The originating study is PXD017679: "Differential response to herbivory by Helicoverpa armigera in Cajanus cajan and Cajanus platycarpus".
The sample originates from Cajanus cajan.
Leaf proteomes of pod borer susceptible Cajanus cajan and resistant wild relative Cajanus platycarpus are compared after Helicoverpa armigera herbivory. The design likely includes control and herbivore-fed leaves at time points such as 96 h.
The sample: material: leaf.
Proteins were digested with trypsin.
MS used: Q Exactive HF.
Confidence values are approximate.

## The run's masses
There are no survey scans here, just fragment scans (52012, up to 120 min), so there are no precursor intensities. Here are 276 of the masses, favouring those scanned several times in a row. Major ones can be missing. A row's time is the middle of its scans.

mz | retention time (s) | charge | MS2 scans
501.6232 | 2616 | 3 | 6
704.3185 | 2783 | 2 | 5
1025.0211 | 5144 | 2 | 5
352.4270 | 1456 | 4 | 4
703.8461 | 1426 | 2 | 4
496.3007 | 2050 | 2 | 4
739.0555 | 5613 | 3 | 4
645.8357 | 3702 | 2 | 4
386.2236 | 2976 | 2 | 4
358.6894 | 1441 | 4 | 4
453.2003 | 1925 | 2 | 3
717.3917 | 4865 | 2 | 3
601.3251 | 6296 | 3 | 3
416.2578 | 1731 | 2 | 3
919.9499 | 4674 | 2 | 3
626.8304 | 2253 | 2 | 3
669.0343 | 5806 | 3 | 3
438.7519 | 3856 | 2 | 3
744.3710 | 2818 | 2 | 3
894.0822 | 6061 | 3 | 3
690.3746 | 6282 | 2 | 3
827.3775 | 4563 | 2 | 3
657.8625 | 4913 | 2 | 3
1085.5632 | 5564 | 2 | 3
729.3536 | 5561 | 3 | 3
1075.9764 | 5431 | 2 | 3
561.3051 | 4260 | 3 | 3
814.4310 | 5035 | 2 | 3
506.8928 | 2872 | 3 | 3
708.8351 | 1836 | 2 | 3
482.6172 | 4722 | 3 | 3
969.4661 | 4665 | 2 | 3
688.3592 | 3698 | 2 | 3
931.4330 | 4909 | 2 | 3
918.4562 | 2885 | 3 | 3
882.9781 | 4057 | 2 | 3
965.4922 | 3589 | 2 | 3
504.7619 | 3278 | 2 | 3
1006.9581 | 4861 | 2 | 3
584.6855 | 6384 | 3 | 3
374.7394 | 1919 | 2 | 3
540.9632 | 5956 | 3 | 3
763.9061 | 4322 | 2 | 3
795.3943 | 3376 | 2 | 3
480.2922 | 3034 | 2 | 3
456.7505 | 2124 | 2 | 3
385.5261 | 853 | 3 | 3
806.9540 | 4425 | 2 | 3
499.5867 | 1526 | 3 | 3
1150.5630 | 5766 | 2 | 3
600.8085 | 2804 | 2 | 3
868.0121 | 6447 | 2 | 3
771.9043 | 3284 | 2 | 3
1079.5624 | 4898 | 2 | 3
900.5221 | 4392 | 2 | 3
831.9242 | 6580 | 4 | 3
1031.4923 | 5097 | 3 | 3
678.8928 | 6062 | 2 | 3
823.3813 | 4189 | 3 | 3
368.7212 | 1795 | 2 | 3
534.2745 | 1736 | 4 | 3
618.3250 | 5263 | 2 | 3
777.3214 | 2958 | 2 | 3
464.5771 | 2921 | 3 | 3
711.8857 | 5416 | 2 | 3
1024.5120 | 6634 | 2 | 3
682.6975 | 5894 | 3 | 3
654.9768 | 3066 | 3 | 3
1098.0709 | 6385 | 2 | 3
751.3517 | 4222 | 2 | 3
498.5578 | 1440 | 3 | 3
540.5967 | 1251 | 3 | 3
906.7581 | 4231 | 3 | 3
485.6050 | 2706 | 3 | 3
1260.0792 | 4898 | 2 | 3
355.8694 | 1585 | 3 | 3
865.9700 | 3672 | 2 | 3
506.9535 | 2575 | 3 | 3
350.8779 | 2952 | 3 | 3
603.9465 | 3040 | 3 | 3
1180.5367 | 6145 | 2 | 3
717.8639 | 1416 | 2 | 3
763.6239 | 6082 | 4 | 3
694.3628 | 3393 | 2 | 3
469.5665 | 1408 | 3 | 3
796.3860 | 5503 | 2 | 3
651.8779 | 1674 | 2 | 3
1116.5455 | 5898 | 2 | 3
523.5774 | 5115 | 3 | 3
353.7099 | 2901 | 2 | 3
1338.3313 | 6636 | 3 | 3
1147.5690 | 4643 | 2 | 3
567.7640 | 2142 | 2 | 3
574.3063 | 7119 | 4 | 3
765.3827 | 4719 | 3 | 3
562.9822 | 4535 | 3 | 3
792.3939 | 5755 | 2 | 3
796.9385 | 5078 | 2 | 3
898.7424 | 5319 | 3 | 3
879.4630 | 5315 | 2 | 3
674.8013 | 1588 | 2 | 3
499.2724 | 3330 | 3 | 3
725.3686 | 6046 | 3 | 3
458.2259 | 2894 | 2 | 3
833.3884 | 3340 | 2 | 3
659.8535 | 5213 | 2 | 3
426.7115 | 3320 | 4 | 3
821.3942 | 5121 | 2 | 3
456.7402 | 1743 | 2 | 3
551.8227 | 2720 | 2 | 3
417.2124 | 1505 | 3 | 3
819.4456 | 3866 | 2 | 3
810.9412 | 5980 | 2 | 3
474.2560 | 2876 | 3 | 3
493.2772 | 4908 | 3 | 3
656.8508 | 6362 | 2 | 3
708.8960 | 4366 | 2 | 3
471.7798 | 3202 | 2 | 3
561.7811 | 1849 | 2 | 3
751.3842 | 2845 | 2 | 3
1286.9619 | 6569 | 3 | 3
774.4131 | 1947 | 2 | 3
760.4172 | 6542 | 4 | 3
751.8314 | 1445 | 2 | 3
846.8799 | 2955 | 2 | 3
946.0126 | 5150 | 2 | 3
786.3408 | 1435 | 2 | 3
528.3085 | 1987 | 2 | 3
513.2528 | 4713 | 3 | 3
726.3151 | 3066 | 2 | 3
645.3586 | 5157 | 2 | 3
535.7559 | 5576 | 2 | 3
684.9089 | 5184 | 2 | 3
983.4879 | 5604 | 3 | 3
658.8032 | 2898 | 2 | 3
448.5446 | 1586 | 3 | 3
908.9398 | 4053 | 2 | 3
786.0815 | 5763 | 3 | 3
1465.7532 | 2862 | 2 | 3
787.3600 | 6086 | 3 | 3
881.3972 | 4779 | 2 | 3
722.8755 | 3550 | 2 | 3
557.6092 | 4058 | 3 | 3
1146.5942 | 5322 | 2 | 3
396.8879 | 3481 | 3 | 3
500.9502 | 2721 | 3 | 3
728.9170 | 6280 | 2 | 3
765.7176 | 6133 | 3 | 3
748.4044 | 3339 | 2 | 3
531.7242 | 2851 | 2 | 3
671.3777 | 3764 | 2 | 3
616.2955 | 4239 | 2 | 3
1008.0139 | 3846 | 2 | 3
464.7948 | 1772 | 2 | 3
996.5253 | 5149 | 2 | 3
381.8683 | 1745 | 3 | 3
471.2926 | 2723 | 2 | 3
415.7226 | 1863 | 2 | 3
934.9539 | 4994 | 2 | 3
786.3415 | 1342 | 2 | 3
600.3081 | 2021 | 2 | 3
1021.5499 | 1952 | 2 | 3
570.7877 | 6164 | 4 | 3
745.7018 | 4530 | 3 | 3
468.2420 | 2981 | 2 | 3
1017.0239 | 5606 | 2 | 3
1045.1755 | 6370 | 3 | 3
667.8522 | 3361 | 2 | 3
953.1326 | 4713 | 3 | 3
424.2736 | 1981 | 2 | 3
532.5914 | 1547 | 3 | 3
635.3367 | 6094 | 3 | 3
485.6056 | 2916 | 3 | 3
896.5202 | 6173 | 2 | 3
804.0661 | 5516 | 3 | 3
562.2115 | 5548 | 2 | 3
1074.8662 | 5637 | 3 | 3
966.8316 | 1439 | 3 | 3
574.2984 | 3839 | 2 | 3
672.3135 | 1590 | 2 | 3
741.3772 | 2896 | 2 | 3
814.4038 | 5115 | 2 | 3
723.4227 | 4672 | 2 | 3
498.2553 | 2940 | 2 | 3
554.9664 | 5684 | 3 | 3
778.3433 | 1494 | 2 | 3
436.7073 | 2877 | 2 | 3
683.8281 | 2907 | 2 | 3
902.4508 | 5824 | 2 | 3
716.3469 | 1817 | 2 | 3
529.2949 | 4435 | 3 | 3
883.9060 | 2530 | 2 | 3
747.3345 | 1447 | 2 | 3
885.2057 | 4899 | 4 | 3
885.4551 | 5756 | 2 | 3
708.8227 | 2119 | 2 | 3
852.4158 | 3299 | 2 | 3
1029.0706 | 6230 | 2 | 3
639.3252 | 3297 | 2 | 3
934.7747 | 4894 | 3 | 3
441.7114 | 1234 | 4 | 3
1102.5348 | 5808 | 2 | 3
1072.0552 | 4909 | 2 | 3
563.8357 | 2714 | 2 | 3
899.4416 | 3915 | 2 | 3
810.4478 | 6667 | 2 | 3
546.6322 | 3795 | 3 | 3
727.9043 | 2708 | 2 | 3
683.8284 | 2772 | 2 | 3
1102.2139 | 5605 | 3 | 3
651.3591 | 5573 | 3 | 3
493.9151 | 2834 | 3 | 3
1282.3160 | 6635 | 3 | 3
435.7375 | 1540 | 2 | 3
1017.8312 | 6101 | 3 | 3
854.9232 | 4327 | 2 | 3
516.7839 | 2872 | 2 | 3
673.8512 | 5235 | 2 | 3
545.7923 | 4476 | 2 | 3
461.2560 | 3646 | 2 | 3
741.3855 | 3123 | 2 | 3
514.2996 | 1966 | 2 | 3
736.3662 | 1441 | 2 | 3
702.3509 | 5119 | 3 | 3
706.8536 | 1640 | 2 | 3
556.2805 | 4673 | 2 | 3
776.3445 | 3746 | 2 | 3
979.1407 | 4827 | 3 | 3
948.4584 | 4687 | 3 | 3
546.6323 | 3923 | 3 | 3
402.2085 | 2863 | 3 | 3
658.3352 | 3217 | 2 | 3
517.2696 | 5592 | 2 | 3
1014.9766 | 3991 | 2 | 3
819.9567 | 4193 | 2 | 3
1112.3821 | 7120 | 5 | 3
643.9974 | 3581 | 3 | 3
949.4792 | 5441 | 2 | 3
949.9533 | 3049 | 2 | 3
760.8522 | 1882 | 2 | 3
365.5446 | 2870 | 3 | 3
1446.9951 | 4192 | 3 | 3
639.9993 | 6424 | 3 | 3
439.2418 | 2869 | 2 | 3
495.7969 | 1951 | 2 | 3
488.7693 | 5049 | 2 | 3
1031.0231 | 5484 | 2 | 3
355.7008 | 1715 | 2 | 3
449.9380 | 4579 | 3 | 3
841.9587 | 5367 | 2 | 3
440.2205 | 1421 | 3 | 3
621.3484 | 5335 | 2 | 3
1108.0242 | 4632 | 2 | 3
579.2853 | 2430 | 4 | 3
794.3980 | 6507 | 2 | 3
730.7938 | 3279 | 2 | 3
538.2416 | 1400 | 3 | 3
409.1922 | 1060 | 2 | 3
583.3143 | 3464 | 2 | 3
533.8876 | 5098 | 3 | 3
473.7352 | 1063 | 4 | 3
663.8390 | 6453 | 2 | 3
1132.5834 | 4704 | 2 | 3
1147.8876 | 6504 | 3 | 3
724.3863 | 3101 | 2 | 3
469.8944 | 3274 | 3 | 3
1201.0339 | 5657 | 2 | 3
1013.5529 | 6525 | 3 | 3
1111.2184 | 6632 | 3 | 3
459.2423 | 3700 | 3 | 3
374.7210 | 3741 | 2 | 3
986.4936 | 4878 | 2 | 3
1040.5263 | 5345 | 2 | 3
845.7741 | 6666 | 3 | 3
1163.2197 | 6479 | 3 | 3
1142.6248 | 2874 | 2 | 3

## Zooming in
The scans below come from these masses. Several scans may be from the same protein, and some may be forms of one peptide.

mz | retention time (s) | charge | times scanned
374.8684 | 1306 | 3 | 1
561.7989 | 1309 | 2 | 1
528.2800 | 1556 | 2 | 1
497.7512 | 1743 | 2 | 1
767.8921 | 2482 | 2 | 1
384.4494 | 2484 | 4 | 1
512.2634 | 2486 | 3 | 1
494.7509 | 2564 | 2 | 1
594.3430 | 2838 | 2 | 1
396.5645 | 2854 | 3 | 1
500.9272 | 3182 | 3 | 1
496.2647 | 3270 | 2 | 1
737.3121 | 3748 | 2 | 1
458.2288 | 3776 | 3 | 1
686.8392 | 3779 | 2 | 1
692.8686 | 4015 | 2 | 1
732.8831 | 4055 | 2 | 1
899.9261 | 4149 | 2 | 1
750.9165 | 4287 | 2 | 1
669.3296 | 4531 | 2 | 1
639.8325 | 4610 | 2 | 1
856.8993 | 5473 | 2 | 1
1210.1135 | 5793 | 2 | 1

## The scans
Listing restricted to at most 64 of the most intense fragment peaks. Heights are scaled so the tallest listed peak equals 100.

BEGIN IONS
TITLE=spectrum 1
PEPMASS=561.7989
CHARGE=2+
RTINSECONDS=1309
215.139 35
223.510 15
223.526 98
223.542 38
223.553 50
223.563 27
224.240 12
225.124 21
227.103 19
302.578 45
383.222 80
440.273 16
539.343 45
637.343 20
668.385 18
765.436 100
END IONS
Labelled peaks:
m/z 440.273: y3
m/z 539.343: y4
m/z 668.385: y5
m/z 765.436: y6
m/z 383.222: y6^2
m/z 225.124: b2-H2O
m/z 215.139: a2
m/z 227.103: PE internal
ID: ELDPEVHRK
P(correct): 0.99
Not ruled out: none found
Protein: 60S ribosomal protein L5 (KK1_003925, A0A151SSB7)

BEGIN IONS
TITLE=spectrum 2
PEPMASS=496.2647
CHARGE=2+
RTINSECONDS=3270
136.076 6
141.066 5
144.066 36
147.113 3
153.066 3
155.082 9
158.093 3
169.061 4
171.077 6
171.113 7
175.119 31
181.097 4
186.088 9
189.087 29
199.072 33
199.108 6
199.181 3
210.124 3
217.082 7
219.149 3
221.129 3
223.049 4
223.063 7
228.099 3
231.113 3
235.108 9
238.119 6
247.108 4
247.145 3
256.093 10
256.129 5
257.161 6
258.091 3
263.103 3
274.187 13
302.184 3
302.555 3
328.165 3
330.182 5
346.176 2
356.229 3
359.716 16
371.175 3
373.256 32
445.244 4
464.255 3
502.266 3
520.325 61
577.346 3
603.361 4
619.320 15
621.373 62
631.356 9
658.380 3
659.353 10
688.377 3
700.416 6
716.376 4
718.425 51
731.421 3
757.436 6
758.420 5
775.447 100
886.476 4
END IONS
Labelled peaks:
m/z 175.119: y1
m/z 274.187: y2
m/z 373.256: y3
m/z 520.325: y4
m/z 621.373: y5
m/z 718.425: y6
m/z 359.716: y6^2
m/z 775.447: y7
m/z 217.082: b2
m/z 158.093: y1-NH3
m/z 257.161: y2-NH3
m/z 356.229: y3-NH3
m/z 603.361: y5-H2O
m/z 302.184: y5-H2O^2
m/z 700.416: y6-H2O
m/z 757.436: y7-H2O
m/z 758.420: y7-NH3
m/z 199.072: b2-H2O
m/z 256.093: b3-H2O
m/z 189.087: a2
m/z 155.082: GP internal
m/z 171.113: PT-CO internal
m/z 181.097: PT-H2O internal
m/z 199.108: PT internal
m/z 219.149: FV-CO internal
m/z 238.119: TGP-H2O internal
m/z 247.145: FV internal
m/z 256.129: TGP internal
m/z 328.165: PTF-H2O internal
m/z 346.176: PTF internal
m/z 445.244: PTFV internal
ID: DTGPTFVVR
P(correct): 0.99
Not ruled out: none found
Protein: Agmatine deiminase (KK1_002990, A0A151SPM6)

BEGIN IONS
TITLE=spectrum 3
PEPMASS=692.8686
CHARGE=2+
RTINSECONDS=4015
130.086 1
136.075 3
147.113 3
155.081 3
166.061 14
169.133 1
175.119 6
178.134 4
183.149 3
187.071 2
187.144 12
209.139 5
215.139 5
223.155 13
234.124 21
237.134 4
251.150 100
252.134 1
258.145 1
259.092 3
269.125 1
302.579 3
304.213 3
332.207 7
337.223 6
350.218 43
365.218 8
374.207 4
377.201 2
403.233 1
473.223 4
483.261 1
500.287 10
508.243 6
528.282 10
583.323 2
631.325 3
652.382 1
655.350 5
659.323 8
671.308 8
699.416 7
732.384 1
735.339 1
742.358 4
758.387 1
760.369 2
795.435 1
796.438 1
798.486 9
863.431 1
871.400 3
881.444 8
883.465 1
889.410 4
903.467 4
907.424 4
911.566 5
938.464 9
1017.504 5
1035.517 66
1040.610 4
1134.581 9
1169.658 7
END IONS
Labelled peaks:
m/z 147.113: y1
m/z 377.201: y3
m/z 508.243: y4
m/z 671.308: y5
m/z 881.444: y7
m/z 938.464: y8
m/z 1035.517: y9
m/z 1134.581: y10
m/z 251.150: b2
m/z 350.218: b3
m/z 130.086: y1-NH3
m/z 258.145: y2-H2O
m/z 863.431: y7-H2O
m/z 1017.504: y9-H2O
m/z 332.207: b3-H2O
m/z 223.155: a2
m/z 155.081: PG internal
m/z 209.139: HV-CO internal
m/z 237.134: HV internal
m/z 252.134: PGP internal
m/z 365.218: PGPL internal
m/z 374.207: PLY internal
m/z 528.282: PGPLY internal
m/z 659.323: PGPLYM internal
m/z 735.339: PLYMTE internal
m/z 136.075: Y immonium
ID: LHVPGPLYMTEK
P(correct): 0.99
Not ruled out: none found
Protein: Agmatine deiminase (KK1_002990, A0A151SPM6)

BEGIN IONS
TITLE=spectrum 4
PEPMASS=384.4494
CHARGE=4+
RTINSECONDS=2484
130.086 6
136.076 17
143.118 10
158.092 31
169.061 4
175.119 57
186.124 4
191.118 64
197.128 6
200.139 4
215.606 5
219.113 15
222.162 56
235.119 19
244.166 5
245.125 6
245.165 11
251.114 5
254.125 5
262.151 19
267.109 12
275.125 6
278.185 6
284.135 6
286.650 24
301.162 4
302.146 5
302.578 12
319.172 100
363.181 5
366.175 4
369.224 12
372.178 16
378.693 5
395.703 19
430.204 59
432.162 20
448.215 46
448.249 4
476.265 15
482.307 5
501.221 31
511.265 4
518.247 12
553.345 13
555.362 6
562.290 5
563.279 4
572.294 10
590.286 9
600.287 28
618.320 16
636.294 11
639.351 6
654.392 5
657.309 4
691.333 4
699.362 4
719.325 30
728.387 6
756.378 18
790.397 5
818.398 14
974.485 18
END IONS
Labelled peaks:
m/z 175.119: y1
m/z 262.151: y2
m/z 319.172: y3
m/z 448.215: y4
m/z 618.320: y6
m/z 219.113: b2
m/z 590.286: b5
m/z 719.325: b6
m/z 818.398: b7
m/z 974.485: b9
m/z 158.092: y1-NH3
m/z 245.125: y2-NH3
m/z 301.162: y3-H2O
m/z 302.146: y3-NH3
m/z 430.204: y4-H2O
m/z 215.606: y4-H2O^2
m/z 191.118: a2
m/z 562.290: a5
m/z 691.333: a6
m/z 790.397: a7
m/z 235.119: PH internal
m/z 267.109: HE internal
m/z 275.125: HH internal
m/z 366.175: HEV internal
m/z 372.178: PHH internal
m/z 501.221: PHHE internal
m/z 600.287: PHHEV internal
m/z 699.362: PHHEVV internal
ID: AFPHHEVVGIEGSR
P(correct): 0.99
Not ruled out: none found
Protein: Agmatine deiminase (KK1_002990, A0A151SPM6)

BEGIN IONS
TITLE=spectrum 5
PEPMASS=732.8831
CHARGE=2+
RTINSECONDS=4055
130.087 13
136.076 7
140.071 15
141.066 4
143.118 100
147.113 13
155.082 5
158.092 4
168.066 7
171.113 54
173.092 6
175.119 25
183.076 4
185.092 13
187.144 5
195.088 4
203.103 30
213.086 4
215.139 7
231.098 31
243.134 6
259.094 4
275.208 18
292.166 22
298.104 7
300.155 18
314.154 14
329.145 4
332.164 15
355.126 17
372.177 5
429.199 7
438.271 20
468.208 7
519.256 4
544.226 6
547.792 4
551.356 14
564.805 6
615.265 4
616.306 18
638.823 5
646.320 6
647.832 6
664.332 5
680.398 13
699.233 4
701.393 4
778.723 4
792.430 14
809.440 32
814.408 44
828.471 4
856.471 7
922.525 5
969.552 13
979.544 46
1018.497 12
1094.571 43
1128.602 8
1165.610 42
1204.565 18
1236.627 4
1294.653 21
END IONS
Labelled peaks:
m/z 147.113: y1
m/z 275.208: y2
m/z 438.271: y3
m/z 551.356: y4
m/z 680.398: y5
m/z 809.440: y6
m/z 922.525: y7
m/z 979.544: y8
m/z 1094.571: y9
m/z 547.792: y9^2
m/z 1165.610: y10
m/z 1294.653: y11
m/z 647.832: y11^2
m/z 171.113: b2
m/z 300.155: b3
m/z 130.087: y1-NH3
m/z 638.823: y11-H2O^2
m/z 468.208: b5-H2O
m/z 143.118: a2
m/z 215.139: LE-CO internal
m/z 231.098: EE-CO internal
m/z 243.134: LE internal
m/z 259.094: EE internal
m/z 292.166: YK internal
m/z 372.177: LEE internal
m/z 429.199: LEAD internal
m/z 136.076: Y immonium
ID: GLEADGLEELYKK
P(correct): 0.99
Not ruled out: none found
Protein: a variant or close relative of 60S ribosomal protein L5 (KK1_003925, A0A151SSB7)

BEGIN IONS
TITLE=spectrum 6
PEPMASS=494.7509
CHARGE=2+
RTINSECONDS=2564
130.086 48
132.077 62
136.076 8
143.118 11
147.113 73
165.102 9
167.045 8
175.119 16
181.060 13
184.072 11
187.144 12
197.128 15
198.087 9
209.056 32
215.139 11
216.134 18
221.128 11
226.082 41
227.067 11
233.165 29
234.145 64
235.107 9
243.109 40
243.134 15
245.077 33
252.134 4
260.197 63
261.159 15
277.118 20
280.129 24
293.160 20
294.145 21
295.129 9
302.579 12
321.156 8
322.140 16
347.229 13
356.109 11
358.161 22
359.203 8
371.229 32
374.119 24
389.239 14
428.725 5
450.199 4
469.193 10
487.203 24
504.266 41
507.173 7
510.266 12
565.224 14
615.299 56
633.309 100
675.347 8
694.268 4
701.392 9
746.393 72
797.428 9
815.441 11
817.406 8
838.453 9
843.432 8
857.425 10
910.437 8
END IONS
Labelled peaks:
m/z 147.113: y1
m/z 260.197: y2
m/z 389.239: y3
m/z 504.266: y4
m/z 633.309: y5
m/z 746.393: y6
m/z 243.109: b2
m/z 130.086: y1-NH3
m/z 371.229: y3-H2O
m/z 615.299: y5-H2O
m/z 857.425: y7-NH3
m/z 428.725: y7-H2O^2
m/z 226.082: b2-NH3
m/z 215.139: IE-CO internal
m/z 227.067: ED-H2O internal
m/z 243.134: IE internal
m/z 245.077: ED internal
m/z 356.109: EDE-H2O internal
m/z 358.161: IED internal
m/z 374.119: EDE internal
m/z 487.203: IEDE internal
ID: NQIEDELK
P(correct): 0.99
Not ruled out: none found
Protein: Agmatine deiminase (KK1_002990, A0A151SPM6)

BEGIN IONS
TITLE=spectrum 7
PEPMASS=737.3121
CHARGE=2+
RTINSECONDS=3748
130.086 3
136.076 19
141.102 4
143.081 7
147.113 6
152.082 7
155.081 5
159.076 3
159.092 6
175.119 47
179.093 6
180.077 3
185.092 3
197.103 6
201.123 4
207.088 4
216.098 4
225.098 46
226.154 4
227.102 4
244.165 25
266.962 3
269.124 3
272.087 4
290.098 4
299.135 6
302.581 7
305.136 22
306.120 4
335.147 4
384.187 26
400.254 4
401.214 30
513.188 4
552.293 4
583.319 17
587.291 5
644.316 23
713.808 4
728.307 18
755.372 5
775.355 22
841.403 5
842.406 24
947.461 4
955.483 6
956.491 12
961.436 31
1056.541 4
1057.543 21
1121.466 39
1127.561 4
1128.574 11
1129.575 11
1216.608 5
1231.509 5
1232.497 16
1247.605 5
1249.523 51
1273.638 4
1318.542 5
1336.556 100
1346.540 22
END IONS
Labelled peaks:
m/z 175.119: y1
m/z 401.214: y3
m/z 587.291: y4
m/z 644.316: y5
m/z 775.355: y6
m/z 961.436: y7
m/z 1121.466: y8
m/z 1249.523: y9
m/z 1336.556: y10
m/z 225.098: b2
m/z 513.188: b4
m/z 384.187: y3-NH3
m/z 1231.509: y9-H2O
m/z 1232.497: y9-NH3
m/z 1318.542: y10-H2O
m/z 207.088: b2-H2O
m/z 335.147: b3-H2O
m/z 197.103: a2
m/z 728.307: p-H2O^2
m/z 216.098: SQ internal
m/z 227.102: PE internal
m/z 159.092: W immonium
ID: HSQC[+57.0215]WMGWPER
P(correct): 0.99
Not ruled out: none found
Protein: Agmatine deiminase (KK1_002990, A0A151SPM6)

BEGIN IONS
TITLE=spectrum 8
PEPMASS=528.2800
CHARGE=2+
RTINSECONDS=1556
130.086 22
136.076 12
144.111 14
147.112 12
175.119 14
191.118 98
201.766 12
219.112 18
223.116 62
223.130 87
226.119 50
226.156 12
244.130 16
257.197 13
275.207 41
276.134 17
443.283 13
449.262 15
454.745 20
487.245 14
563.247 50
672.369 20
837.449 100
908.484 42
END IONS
Labelled peaks:
m/z 147.112: y1
m/z 275.207: y2
m/z 837.449: y7
m/z 908.484: y8
m/z 454.745: y8^2
m/z 219.112: b2
m/z 276.134: b3
m/z 130.086: y1-NH3
m/z 257.197: y2-H2O
m/z 191.118: a2
m/z 244.130: DK internal
ID: FAGFDKDKK
P(correct): 0.85
Not ruled out: none found
Protein: 60S ribosomal protein L5 (KK1_003925, A0A151SSB7)

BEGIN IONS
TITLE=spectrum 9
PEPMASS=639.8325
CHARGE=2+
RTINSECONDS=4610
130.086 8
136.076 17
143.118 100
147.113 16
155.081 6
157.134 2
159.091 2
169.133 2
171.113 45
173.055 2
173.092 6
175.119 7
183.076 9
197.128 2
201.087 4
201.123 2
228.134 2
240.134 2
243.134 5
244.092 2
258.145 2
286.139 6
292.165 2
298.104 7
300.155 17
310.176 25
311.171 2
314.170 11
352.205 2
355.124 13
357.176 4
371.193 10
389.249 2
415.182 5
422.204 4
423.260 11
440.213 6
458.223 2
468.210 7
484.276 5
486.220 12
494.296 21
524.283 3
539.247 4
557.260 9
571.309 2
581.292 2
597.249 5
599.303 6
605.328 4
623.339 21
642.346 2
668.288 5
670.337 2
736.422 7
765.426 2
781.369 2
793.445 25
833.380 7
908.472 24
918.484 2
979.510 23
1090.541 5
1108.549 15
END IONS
Labelled peaks:
m/z 147.113: y1
m/z 310.176: y2
m/z 423.260: y3
m/z 494.296: y4
m/z 623.339: y5
m/z 736.422: y6
m/z 793.445: y7
m/z 908.472: y8
m/z 979.510: y9
m/z 1108.549: y10
m/z 171.113: b2
m/z 300.155: b3
m/z 371.193: b4
m/z 486.220: b5
m/z 130.086: y1-NH3
m/z 292.165: y2-H2O
m/z 605.328: y5-H2O
m/z 1090.541: y10-H2O
m/z 468.210: b5-H2O
m/z 143.118: a2
m/z 458.223: a5
m/z 173.055: DG internal
m/z 173.092: EA-CO internal
m/z 183.076: EA-H2O internal
m/z 201.087: EA internal
m/z 243.134: LE internal
m/z 244.092: ADG internal
m/z 286.139: DGL internal
m/z 314.170: LEA internal
m/z 357.176: ADGL internal
m/z 415.182: DGLE internal
m/z 136.076: Y immonium
ID: GLEADGLEALYK
P(correct): 0.99
Not ruled out: none found
Protein: 60S ribosomal protein L5 (KK1_003925, A0A151SSB7)

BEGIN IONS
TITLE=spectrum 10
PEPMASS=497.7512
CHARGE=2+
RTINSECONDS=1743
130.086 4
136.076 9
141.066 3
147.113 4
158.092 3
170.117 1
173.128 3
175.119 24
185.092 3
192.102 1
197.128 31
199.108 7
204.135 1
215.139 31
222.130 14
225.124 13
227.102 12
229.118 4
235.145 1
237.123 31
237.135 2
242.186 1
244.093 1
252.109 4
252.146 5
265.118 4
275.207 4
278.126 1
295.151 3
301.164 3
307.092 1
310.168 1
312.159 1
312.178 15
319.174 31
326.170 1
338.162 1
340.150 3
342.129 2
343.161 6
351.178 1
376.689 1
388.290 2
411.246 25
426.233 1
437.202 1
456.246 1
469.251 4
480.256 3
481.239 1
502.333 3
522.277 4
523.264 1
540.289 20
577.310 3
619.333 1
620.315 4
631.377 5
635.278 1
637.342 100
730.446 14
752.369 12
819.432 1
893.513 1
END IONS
Relative to scan 1, this peptide measures about 128.10 Da lighter. Moved by the same mass, divided by the ion's charge: scan 1's y3 to 312.178 (y2 here), y4 to 411.246 (y3 here), y5 to 540.289 (y4 here), y6 to 637.342 (y5 here), y6^2 to 319.174 (y5^2 here).
Labelled peaks:
m/z 175.119: y1
m/z 312.178: y2
m/z 411.246: y3
m/z 540.289: y4
m/z 637.342: y5
m/z 319.174: y5^2
m/z 752.369: y6
m/z 376.689: y6^2
m/z 158.092: y1-NH3
m/z 295.151: y2-NH3
m/z 522.277: y4-H2O
m/z 523.264: y4-NH3
m/z 619.333: y5-H2O
m/z 620.315: y5-NH3
m/z 310.168: y5-H2O^2
m/z 225.124: b2-H2O
m/z 340.150: b3-H2O
m/z 437.202: b4-H2O
m/z 215.139: a2
m/z 199.108: PE-CO internal
m/z 227.102: PE internal
m/z 229.118: LD internal
m/z 237.135: VH internal
m/z 326.170: LDP internal
m/z 342.129: DPE internal
ID: ELDPEVHR
P(correct): 0.99
Not ruled out: none found
Protein: 60S ribosomal protein L5 (KK1_003925, A0A151SSB7)

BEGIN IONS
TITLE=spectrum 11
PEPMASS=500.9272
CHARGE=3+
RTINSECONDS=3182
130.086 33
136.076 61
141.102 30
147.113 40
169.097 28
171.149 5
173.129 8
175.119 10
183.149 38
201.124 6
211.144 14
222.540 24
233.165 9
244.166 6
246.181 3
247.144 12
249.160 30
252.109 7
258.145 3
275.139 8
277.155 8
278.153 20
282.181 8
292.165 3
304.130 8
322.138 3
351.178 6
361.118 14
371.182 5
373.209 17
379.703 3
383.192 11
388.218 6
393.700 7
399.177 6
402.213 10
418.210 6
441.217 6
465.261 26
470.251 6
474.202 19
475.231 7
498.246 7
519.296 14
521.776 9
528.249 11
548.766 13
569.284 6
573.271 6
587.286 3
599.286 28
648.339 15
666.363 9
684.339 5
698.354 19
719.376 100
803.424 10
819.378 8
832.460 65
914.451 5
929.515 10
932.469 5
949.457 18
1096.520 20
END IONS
Labelled peaks:
m/z 147.113: y1
m/z 278.153: y2
m/z 441.217: y3
m/z 528.249: y4
m/z 599.286: y5
m/z 698.354: y6
m/z 418.210: y7^2
m/z 949.457: y9
m/z 475.231: y9^2
m/z 1096.520: y10
m/z 548.766: y10^2
m/z 292.165: b2
m/z 666.363: b6
m/z 803.424: b7
m/z 402.213: b7^2
m/z 130.086: y1-NH3
m/z 275.139: b2-NH3
m/z 393.700: b7-NH3^2
m/z 521.776: b10-H2O^2
m/z 252.109: GGH internal
m/z 258.145: VAS internal
m/z 304.130: ASY-H2O internal
m/z 322.138: ASY internal
m/z 351.178: GGHV internal
m/z 399.177: FGGH internal
m/z 136.076: Y immonium
ID: KYIFGGHVASYMK
P(correct): 0.50
Not ruled out: KYLFGGHVASYMK (0.50)
Protein: 60S ribosomal protein L5 (KK1_003925, A0A151SSB7)
Likely co-fragmented peptide: APIAEC[+57.0215]LVK (2+), giving b2 169.097, y2 246.181, b3 282.181, y4 519.296, y5 648.339, y6 719.376, y7 832.460, y8 929.515

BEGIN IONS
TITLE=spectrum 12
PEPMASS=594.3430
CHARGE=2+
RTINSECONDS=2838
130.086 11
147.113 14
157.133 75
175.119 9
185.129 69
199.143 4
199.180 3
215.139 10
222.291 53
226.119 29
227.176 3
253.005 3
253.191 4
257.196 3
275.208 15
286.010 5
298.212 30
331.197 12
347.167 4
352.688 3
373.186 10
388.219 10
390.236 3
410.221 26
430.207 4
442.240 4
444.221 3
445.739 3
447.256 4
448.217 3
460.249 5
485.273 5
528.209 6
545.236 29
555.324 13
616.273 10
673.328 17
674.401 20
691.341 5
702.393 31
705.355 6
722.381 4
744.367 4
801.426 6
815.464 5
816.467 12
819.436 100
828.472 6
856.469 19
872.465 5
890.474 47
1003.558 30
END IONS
Labelled peaks:
m/z 147.113: y1
m/z 275.208: y2
m/z 390.236: y3
m/z 447.256: y4
m/z 722.381: y6
m/z 819.436: y7
m/z 410.221: y7^2
m/z 890.474: y8
m/z 445.739: y8^2
m/z 1003.558: y9
m/z 185.129: b2
m/z 298.212: b3
m/z 130.086: y1-NH3
m/z 257.196: y2-H2O
m/z 705.355: y6-NH3
m/z 352.688: y6-H2O^2
m/z 801.426: y7-H2O
m/z 872.465: y8-H2O
m/z 157.133: a2
m/z 199.180: II-CO internal
m/z 226.119: PQ internal
m/z 227.176: II internal
m/z 373.186: PQF internal
m/z 430.207: PQFG internal
m/z 444.221: APQF internal
m/z 448.217: FGDK internal
m/z 545.236: PQFGD internal
m/z 673.328: PQFGDK internal
ID: AIIAPQFGDKK
P(correct): 0.99
Not ruled out: none found
Protein: Agmatine deiminase (KK1_002990, A0A151SPM6)

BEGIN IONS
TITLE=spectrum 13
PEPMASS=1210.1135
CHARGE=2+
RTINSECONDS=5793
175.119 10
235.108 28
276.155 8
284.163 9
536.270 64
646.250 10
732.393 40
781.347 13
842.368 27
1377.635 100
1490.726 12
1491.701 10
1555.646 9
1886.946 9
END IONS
Labelled peaks:
m/z 276.155: y2
m/z 536.270: y4
m/z 732.393: y6
m/z 1377.635: y13
m/z 1490.726: y14
m/z 1886.946: y18
m/z 235.108: b2
m/z 284.163: PVS internal
ID: YAIQGPVSLLPGSMSGEPVPYEK
P(correct): 0.90
Not ruled out: none found
Protein: Uncharacterized protein (KK1_021431, A0A151UD16)

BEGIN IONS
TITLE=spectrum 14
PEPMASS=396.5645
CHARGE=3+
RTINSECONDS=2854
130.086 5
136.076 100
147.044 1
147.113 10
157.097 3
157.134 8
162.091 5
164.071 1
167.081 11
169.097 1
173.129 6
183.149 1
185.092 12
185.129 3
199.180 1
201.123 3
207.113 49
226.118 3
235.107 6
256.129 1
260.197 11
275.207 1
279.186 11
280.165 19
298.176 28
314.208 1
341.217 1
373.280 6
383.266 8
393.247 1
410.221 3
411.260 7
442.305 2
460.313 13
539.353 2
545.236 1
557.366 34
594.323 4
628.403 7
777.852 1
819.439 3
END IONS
Same neutral mass as scan 12, at another charge and at about the same time. Shared peaks include that scan's b2, y1, y2, y7 and y7^2.
Labelled peaks:
m/z 147.113: y1
m/z 275.207: y2
m/z 594.323: y5
m/z 819.439: y7
m/z 410.221: y7^2
m/z 185.129: b2
m/z 130.086: y1-NH3
m/z 157.134: a2
ID: AIIAPQFGDKK
P(correct): 0.90
Not ruled out: none found
Protein: Agmatine deiminase (KK1_002990, A0A151SPM6)

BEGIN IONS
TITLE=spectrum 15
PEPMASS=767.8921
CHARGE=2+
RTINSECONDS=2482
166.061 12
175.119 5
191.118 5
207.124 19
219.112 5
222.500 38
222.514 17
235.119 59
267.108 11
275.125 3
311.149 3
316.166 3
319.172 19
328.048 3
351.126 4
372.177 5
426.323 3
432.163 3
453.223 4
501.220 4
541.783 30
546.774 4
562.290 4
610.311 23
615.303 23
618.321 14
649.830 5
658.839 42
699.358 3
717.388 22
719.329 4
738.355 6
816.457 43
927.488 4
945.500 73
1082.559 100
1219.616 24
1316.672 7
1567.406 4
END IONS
Same neutral mass as scan 4, at another charge and at about the same time. Recurring here: scan 4's b2, b6, y1, y3 and y6.
Labelled peaks:
m/z 175.119: y1
m/z 319.172: y3
m/z 618.321: y6
m/z 717.388: y7
m/z 816.457: y8
m/z 945.500: y9
m/z 1082.559: y10
m/z 541.783: y10^2
m/z 1219.616: y11
m/z 610.311: y11^2
m/z 1316.672: y12
m/z 658.839: y12^2
m/z 219.112: b2
m/z 316.166: b3
m/z 453.223: b4
m/z 719.329: b6
m/z 927.488: y9-H2O
m/z 649.830: y12-H2O^2
m/z 191.118: a2
m/z 207.124: PH-CO internal
m/z 235.119: PH internal
m/z 267.108: HE internal
m/z 275.125: HH internal
m/z 372.177: PHH internal
m/z 501.220: PHHE internal
m/z 699.358: PHHEVV internal
ID: AFPHHEVVGIEGSR
P(correct): 0.99
Not ruled out: none found
Protein: Agmatine deiminase (KK1_002990, A0A151SPM6)

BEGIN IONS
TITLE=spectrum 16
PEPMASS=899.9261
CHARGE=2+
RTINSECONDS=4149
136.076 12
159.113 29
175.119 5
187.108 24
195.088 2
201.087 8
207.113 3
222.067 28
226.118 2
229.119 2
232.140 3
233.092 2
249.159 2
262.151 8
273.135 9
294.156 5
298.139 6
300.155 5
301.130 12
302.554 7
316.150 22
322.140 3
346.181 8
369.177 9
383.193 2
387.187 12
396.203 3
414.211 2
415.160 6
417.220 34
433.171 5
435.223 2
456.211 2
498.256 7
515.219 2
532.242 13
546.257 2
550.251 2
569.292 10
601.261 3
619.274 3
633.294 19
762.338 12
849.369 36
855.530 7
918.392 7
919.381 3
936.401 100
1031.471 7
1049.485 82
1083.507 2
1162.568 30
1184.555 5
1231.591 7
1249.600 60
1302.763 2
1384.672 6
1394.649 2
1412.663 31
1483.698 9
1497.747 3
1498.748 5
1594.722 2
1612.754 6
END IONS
Labelled peaks:
m/z 175.119: y1
m/z 232.140: y2
m/z 346.181: y3
m/z 417.220: y4
m/z 532.242: y5
m/z 633.294: y6
m/z 762.338: y7
m/z 849.369: y8
m/z 936.401: y9
m/z 1049.485: y10
m/z 1162.568: y11
m/z 1249.600: y12
m/z 1412.663: y13
m/z 1483.698: y14
m/z 1612.754: y15
m/z 187.108: b2
m/z 316.150: b3
m/z 387.187: b4
m/z 550.251: b5
m/z 515.219: y5-NH3
m/z 918.392: y9-H2O
m/z 919.381: y9-NH3
m/z 1031.471: y10-H2O
m/z 1231.591: y12-H2O
m/z 1394.649: y13-H2O
m/z 1594.722: y15-H2O
m/z 298.139: b3-H2O
m/z 369.177: b4-H2O
m/z 619.274: b6-H2O
m/z 159.113: a2
m/z 201.087: EA internal
m/z 229.119: VE internal
m/z 300.155: VEA internal
m/z 322.140: AYS internal
m/z 435.223: AYSL internal
m/z 136.076: Y immonium
ID: SVEAYSLLSSETDANGR
P(correct): 0.99
Not ruled out: none found
Protein: Agmatine deiminase (KK1_002990, A0A151SPM6)

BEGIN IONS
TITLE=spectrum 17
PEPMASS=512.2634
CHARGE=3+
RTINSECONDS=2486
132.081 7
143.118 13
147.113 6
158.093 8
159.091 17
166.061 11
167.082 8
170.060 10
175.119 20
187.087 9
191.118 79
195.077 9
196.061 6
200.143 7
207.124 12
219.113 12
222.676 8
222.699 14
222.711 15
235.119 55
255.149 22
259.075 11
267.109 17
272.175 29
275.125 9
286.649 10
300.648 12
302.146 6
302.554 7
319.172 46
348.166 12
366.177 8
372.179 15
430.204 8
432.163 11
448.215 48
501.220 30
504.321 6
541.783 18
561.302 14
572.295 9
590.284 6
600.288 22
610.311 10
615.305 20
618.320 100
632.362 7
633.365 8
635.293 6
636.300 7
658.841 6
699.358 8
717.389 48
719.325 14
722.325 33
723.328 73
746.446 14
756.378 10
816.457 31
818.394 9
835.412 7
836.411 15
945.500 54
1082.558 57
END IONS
The same neutral mass as scan 4, at another charge and at about the same time. The peaks in common include scan 4's b2, b5, b6, b7, y1, y3, y4 and y6.
Labelled peaks:
m/z 175.119: y1
m/z 319.172: y3
m/z 448.215: y4
m/z 561.302: y5
m/z 618.320: y6
m/z 717.389: y7
m/z 816.457: y8
m/z 945.500: y9
m/z 1082.558: y10
m/z 541.783: y10^2
m/z 610.311: y11^2
m/z 658.841: y12^2
m/z 219.113: b2
m/z 590.284: b5
m/z 719.325: b6
m/z 818.394: b7
m/z 158.093: y1-NH3
m/z 302.146: y3-NH3
m/z 430.204: y4-H2O
m/z 191.118: a2
m/z 207.124: PH-CO internal
m/z 235.119: PH internal
m/z 267.109: HE internal
m/z 275.125: HH internal
m/z 348.166: HEV-H2O internal
m/z 366.177: HEV internal
m/z 372.179: PHH internal
m/z 501.220: PHHE internal
m/z 600.288: PHHEV internal
m/z 699.358: PHHEVV internal
ID: AFPHHEVVGIEGSR
P(correct): 0.99
Not ruled out: none found
Protein: Agmatine deiminase (KK1_002990, A0A151SPM6)

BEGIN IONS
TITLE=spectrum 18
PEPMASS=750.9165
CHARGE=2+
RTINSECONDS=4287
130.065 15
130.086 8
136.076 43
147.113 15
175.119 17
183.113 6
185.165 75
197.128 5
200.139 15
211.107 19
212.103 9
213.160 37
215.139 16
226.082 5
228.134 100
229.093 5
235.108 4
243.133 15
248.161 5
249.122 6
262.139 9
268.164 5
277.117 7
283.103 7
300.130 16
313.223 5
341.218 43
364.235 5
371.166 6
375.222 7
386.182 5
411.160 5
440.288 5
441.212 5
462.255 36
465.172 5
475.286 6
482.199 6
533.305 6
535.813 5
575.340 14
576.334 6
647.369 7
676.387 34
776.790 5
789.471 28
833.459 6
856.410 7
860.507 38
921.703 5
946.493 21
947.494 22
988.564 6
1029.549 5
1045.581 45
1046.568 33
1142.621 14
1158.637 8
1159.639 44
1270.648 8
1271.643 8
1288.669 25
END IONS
Labelled peaks:
m/z 147.113: y1
m/z 262.139: y2
m/z 375.222: y3
m/z 462.255: y4
m/z 575.340: y5
m/z 676.387: y6
m/z 789.471: y7
m/z 860.507: y8
m/z 988.564: y9
m/z 1045.581: y10
m/z 1159.639: y11
m/z 1288.669: y12
m/z 213.160: b2
m/z 130.086: y1-NH3
m/z 1271.643: y12-NH3
m/z 185.165: a2
m/z 197.128: LT-H2O internal
m/z 215.139: LT internal
m/z 243.133: LE internal
m/z 300.130: NGQ internal
m/z 371.166: NGQA internal
ID: VLENGQALTLSLDK
P(correct): 0.99
Not ruled out: none found
Protein: Xyloglucan endotransglucosylase/hydrolase (KK1_014748, A0A151SX05)

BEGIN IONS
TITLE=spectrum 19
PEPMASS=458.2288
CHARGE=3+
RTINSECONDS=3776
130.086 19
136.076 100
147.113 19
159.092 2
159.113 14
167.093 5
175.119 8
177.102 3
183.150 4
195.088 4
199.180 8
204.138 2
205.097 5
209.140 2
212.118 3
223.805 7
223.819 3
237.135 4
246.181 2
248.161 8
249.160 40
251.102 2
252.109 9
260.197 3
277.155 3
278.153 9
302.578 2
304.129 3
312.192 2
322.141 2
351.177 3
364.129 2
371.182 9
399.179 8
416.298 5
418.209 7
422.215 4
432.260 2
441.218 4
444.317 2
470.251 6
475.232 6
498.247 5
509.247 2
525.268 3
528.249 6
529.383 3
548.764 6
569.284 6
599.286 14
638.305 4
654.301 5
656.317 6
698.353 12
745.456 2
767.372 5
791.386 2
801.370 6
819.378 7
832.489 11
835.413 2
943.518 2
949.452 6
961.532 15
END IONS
Labelled peaks:
m/z 147.113: y1
m/z 278.153: y2
m/z 441.218: y3
m/z 528.249: y4
m/z 599.286: y5
m/z 698.353: y6
m/z 835.413: y7
m/z 418.209: y7^2
m/z 949.452: y9
m/z 475.232: y9^2
m/z 548.764: y10^2
m/z 277.155: b2
m/z 130.086: y1-NH3
m/z 249.160: a2
m/z 167.093: GH-CO internal
m/z 177.102: FG-CO internal
m/z 195.088: GH internal
m/z 205.097: FG internal
m/z 209.140: HV-CO internal
m/z 237.135: HV internal
m/z 251.102: SY internal
m/z 252.109: GGH internal
m/z 304.129: ASY-H2O internal
m/z 322.141: ASY internal
m/z 351.177: GGHV internal
m/z 399.179: FGGH internal
m/z 136.076: Y immonium
ID: YIFGGHVASYMK
P(correct): 0.50
Not ruled out: YLFGGHVASYMK (0.50)
Protein: 60S ribosomal protein L5 (KK1_003925, A0A151SSB7)

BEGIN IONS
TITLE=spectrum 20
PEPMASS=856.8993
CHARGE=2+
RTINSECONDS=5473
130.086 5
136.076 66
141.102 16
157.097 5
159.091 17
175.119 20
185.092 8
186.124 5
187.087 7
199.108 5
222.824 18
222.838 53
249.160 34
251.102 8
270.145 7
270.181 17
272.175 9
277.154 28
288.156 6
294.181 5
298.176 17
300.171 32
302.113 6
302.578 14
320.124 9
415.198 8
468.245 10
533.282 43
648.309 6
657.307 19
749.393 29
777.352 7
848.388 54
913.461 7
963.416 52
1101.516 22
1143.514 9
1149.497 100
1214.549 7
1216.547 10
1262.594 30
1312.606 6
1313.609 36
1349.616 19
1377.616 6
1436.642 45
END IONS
Labelled peaks:
m/z 175.119: y1
m/z 533.282: y4
m/z 648.309: y5
m/z 777.352: y6
m/z 848.388: y7
m/z 963.416: y8
m/z 1149.497: y9
m/z 1349.616: y11
m/z 1436.642: y12
m/z 277.154: b2
m/z 249.160: a2
m/z 251.102: YS internal
m/z 270.145: SSL-H2O internal
m/z 272.175: LW-CO internal
m/z 288.156: SSL internal
m/z 300.171: LW internal
m/z 302.113: WD internal
m/z 415.198: LWD internal
m/z 136.076: Y immonium
m/z 159.091: W immonium
ID: IYSSLWDAEDWATR
P(correct): 0.99
Not ruled out: none found
Protein: Xyloglucan endotransglucosylase/hydrolase (KK1_014748, A0A151SX05)

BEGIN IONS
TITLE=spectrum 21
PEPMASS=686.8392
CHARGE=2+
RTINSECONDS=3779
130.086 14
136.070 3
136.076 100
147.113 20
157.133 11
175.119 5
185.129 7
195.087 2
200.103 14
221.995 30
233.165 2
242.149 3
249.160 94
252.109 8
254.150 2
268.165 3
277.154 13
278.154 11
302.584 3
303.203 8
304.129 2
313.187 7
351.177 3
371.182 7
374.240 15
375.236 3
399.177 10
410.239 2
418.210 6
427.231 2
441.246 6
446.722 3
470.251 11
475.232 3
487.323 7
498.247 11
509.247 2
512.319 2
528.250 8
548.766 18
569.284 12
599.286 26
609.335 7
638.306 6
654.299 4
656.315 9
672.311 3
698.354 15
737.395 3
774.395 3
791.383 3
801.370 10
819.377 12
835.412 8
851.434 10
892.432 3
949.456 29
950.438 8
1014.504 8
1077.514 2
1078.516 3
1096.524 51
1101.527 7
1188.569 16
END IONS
Labelled peaks:
m/z 147.113: y1
m/z 278.154: y2
m/z 528.250: y4
m/z 599.286: y5
m/z 698.354: y6
m/z 835.412: y7
m/z 418.210: y7^2
m/z 892.432: y8
m/z 446.722: y8^2
m/z 949.456: y9
m/z 475.232: y9^2
m/z 1096.524: y10
m/z 548.766: y10^2
m/z 277.154: b2
m/z 774.395: b7
m/z 130.086: y1-NH3
m/z 1078.516: y10-H2O
m/z 1077.514: b10-H2O
m/z 249.160: a2
m/z 195.087: GH internal
m/z 252.109: GGH internal
m/z 351.177: GGHV internal
m/z 399.177: FGGH internal
m/z 136.076: Y immonium
ID: YIFGGHVASYMK
P(correct): 0.50
Not ruled out: YLFGGHVASYMK (0.50)
Protein: 60S ribosomal protein L5 (KK1_003925, A0A151SSB7)

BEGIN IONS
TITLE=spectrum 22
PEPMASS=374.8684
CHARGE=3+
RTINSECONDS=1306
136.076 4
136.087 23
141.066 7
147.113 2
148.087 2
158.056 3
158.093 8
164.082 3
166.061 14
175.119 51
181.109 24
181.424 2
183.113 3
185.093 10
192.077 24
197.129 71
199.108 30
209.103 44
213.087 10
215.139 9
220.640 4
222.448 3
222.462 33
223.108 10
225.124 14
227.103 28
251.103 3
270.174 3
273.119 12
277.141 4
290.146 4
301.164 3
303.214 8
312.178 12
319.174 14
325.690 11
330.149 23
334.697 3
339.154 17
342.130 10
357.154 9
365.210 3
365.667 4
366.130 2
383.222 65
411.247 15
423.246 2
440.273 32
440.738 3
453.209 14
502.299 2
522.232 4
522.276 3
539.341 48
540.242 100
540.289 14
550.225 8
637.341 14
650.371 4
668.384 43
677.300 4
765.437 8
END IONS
Same neutral mass as scan 1, in a different charge state and at about the same time. The peaks in common include scan 1's y3, y4, y5, y6 and y6^2.
Labelled peaks:
m/z 147.113: y1
m/z 303.214: y2
m/z 440.273: y3
m/z 220.640: y3^2
m/z 539.341: y4
m/z 270.174: y4^2
m/z 668.384: y5
m/z 334.697: y5^2
m/z 765.437: y6
m/z 383.222: y6^2
m/z 440.738: y7^2
m/z 423.246: y3-NH3
m/z 650.371: y5-H2O
m/z 325.690: y5-H2O^2
m/z 225.124: b2-H2O
m/z 215.139: a2
m/z 342.130: DPE internal
m/z 522.276: EVHR internal
ID: ELDPEVHRK
P(correct): 0.99
Not ruled out: none found
Protein: 60S ribosomal protein L5 (KK1_003925, A0A151SSB7)

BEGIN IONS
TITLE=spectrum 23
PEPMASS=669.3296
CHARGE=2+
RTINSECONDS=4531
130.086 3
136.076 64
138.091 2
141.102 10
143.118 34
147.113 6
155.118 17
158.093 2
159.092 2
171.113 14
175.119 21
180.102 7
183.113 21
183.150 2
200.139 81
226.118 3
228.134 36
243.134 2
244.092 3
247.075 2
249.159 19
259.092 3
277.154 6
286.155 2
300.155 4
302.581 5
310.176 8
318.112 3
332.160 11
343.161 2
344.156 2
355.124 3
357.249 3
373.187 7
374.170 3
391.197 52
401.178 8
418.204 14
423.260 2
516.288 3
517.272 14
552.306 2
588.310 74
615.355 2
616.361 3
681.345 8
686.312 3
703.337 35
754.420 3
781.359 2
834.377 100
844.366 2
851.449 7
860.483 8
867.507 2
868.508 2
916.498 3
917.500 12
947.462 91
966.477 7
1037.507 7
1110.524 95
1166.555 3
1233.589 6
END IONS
Labelled peaks:
m/z 147.113: y1
m/z 310.176: y2
m/z 423.260: y3
m/z 552.306: y4
m/z 681.345: y5
m/z 851.449: y7
m/z 966.477: y8
m/z 1037.507: y9
m/z 1166.555: y10
m/z 171.113: b2
m/z 300.155: b3
m/z 130.086: y1-NH3
m/z 143.118: a2
m/z 136.076: Y immonium
ID: GLEADGLEELYK with an M+1 precursor
P(correct): 0.90
Not ruled out: none found
Protein: a variant or close relative of 60S ribosomal protein L5 (KK1_003925, A0A151SSB7)

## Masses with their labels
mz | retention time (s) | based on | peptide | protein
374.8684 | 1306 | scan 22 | ELDPEVHRK | 60S ribosomal protein L5 (A0A151SSB7)
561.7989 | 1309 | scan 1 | ELDPEVHRK | 60S ribosomal protein L5 (A0A151SSB7)
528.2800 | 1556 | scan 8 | FAGFDKDKK | 60S ribosomal protein L5 (A0A151SSB7)
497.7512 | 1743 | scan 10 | ELDPEVHR | 60S ribosomal protein L5 (A0A151SSB7)
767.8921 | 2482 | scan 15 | AFPHHEVVGIEGSR | Agmatine deiminase (A0A151SPM6)
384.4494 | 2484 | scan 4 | AFPHHEVVGIEGSR | Agmatine deiminase (A0A151SPM6)
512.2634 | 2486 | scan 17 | AFPHHEVVGIEGSR | Agmatine deiminase (A0A151SPM6)
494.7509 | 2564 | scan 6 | NQIEDELK | Agmatine deiminase (A0A151SPM6)
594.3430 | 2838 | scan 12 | AIIAPQFGDKK | Agmatine deiminase (A0A151SPM6)
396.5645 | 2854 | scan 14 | AIIAPQFGDKK | Agmatine deiminase (A0A151SPM6)
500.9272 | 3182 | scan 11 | KYIFGGHVASYMK (I or L uncertain) | 60S ribosomal protein L5 (A0A151SSB7)
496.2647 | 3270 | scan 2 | DTGPTFVVR | Agmatine deiminase (A0A151SPM6)
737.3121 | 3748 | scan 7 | HSQC[+57.0215]WMGWPER | Agmatine deiminase (A0A151SPM6)
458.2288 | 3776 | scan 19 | YIFGGHVASYMK (I or L uncertain) | 60S ribosomal protein L5 (A0A151SSB7)
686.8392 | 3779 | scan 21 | YIFGGHVASYMK (I or L uncertain) | 60S ribosomal protein L5 (A0A151SSB7)
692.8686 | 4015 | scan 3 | LHVPGPLYMTEK | Agmatine deiminase (A0A151SPM6)
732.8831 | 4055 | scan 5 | GLEADGLEELYKK | a variant or close relative of 60S ribosomal protein L5 (A0A151SSB7)
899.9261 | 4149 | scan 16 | SVEAYSLLSSETDANGR | Agmatine deiminase (A0A151SPM6)
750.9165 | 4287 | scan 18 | VLENGQALTLSLDK | Xyloglucan endotransglucosylase/hydrolase (A0A151SX05)
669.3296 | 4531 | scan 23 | GLEADGLEELYK with an M+1 precursor | a variant or close relative of 60S ribosomal protein L5 (A0A151SSB7)
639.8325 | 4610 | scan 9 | GLEADGLEALYK | 60S ribosomal protein L5 (A0A151SSB7)
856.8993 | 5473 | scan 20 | IYSSLWDAEDWATR | Xyloglucan endotransglucosylase/hydrolase (A0A151SX05)
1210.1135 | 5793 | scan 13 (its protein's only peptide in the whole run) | YAIQGPVSLLPGSMSGEPVPYEK | Uncharacterized protein (A0A151UD16) (rests on one peptide)

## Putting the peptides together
- Scans 1, 5, 8, 9, 10, 11, 19, 21, 22 and 23: 8 peptides of 60S ribosomal protein L5 (KK1_003925, A0A151SSB7) or of its close relatives.
- Scans 2, 3, 4, 6, 7, 12, 14, 15, 16 and 17: 7 peptides of Agmatine deiminase (KK1_002990, A0A151SPM6). These scans cover residues 21-31, 93-101, 194-201, 254-270, 277-288, 321-331 and 343-356 of its 375 residues.
- Scans 18 and 20: 2 peptides of Xyloglucan endotransglucosylase/hydrolase (KK1_014748, A0A151SX05). These scans cover residues 38-51 and 181-194 of its 275 residues.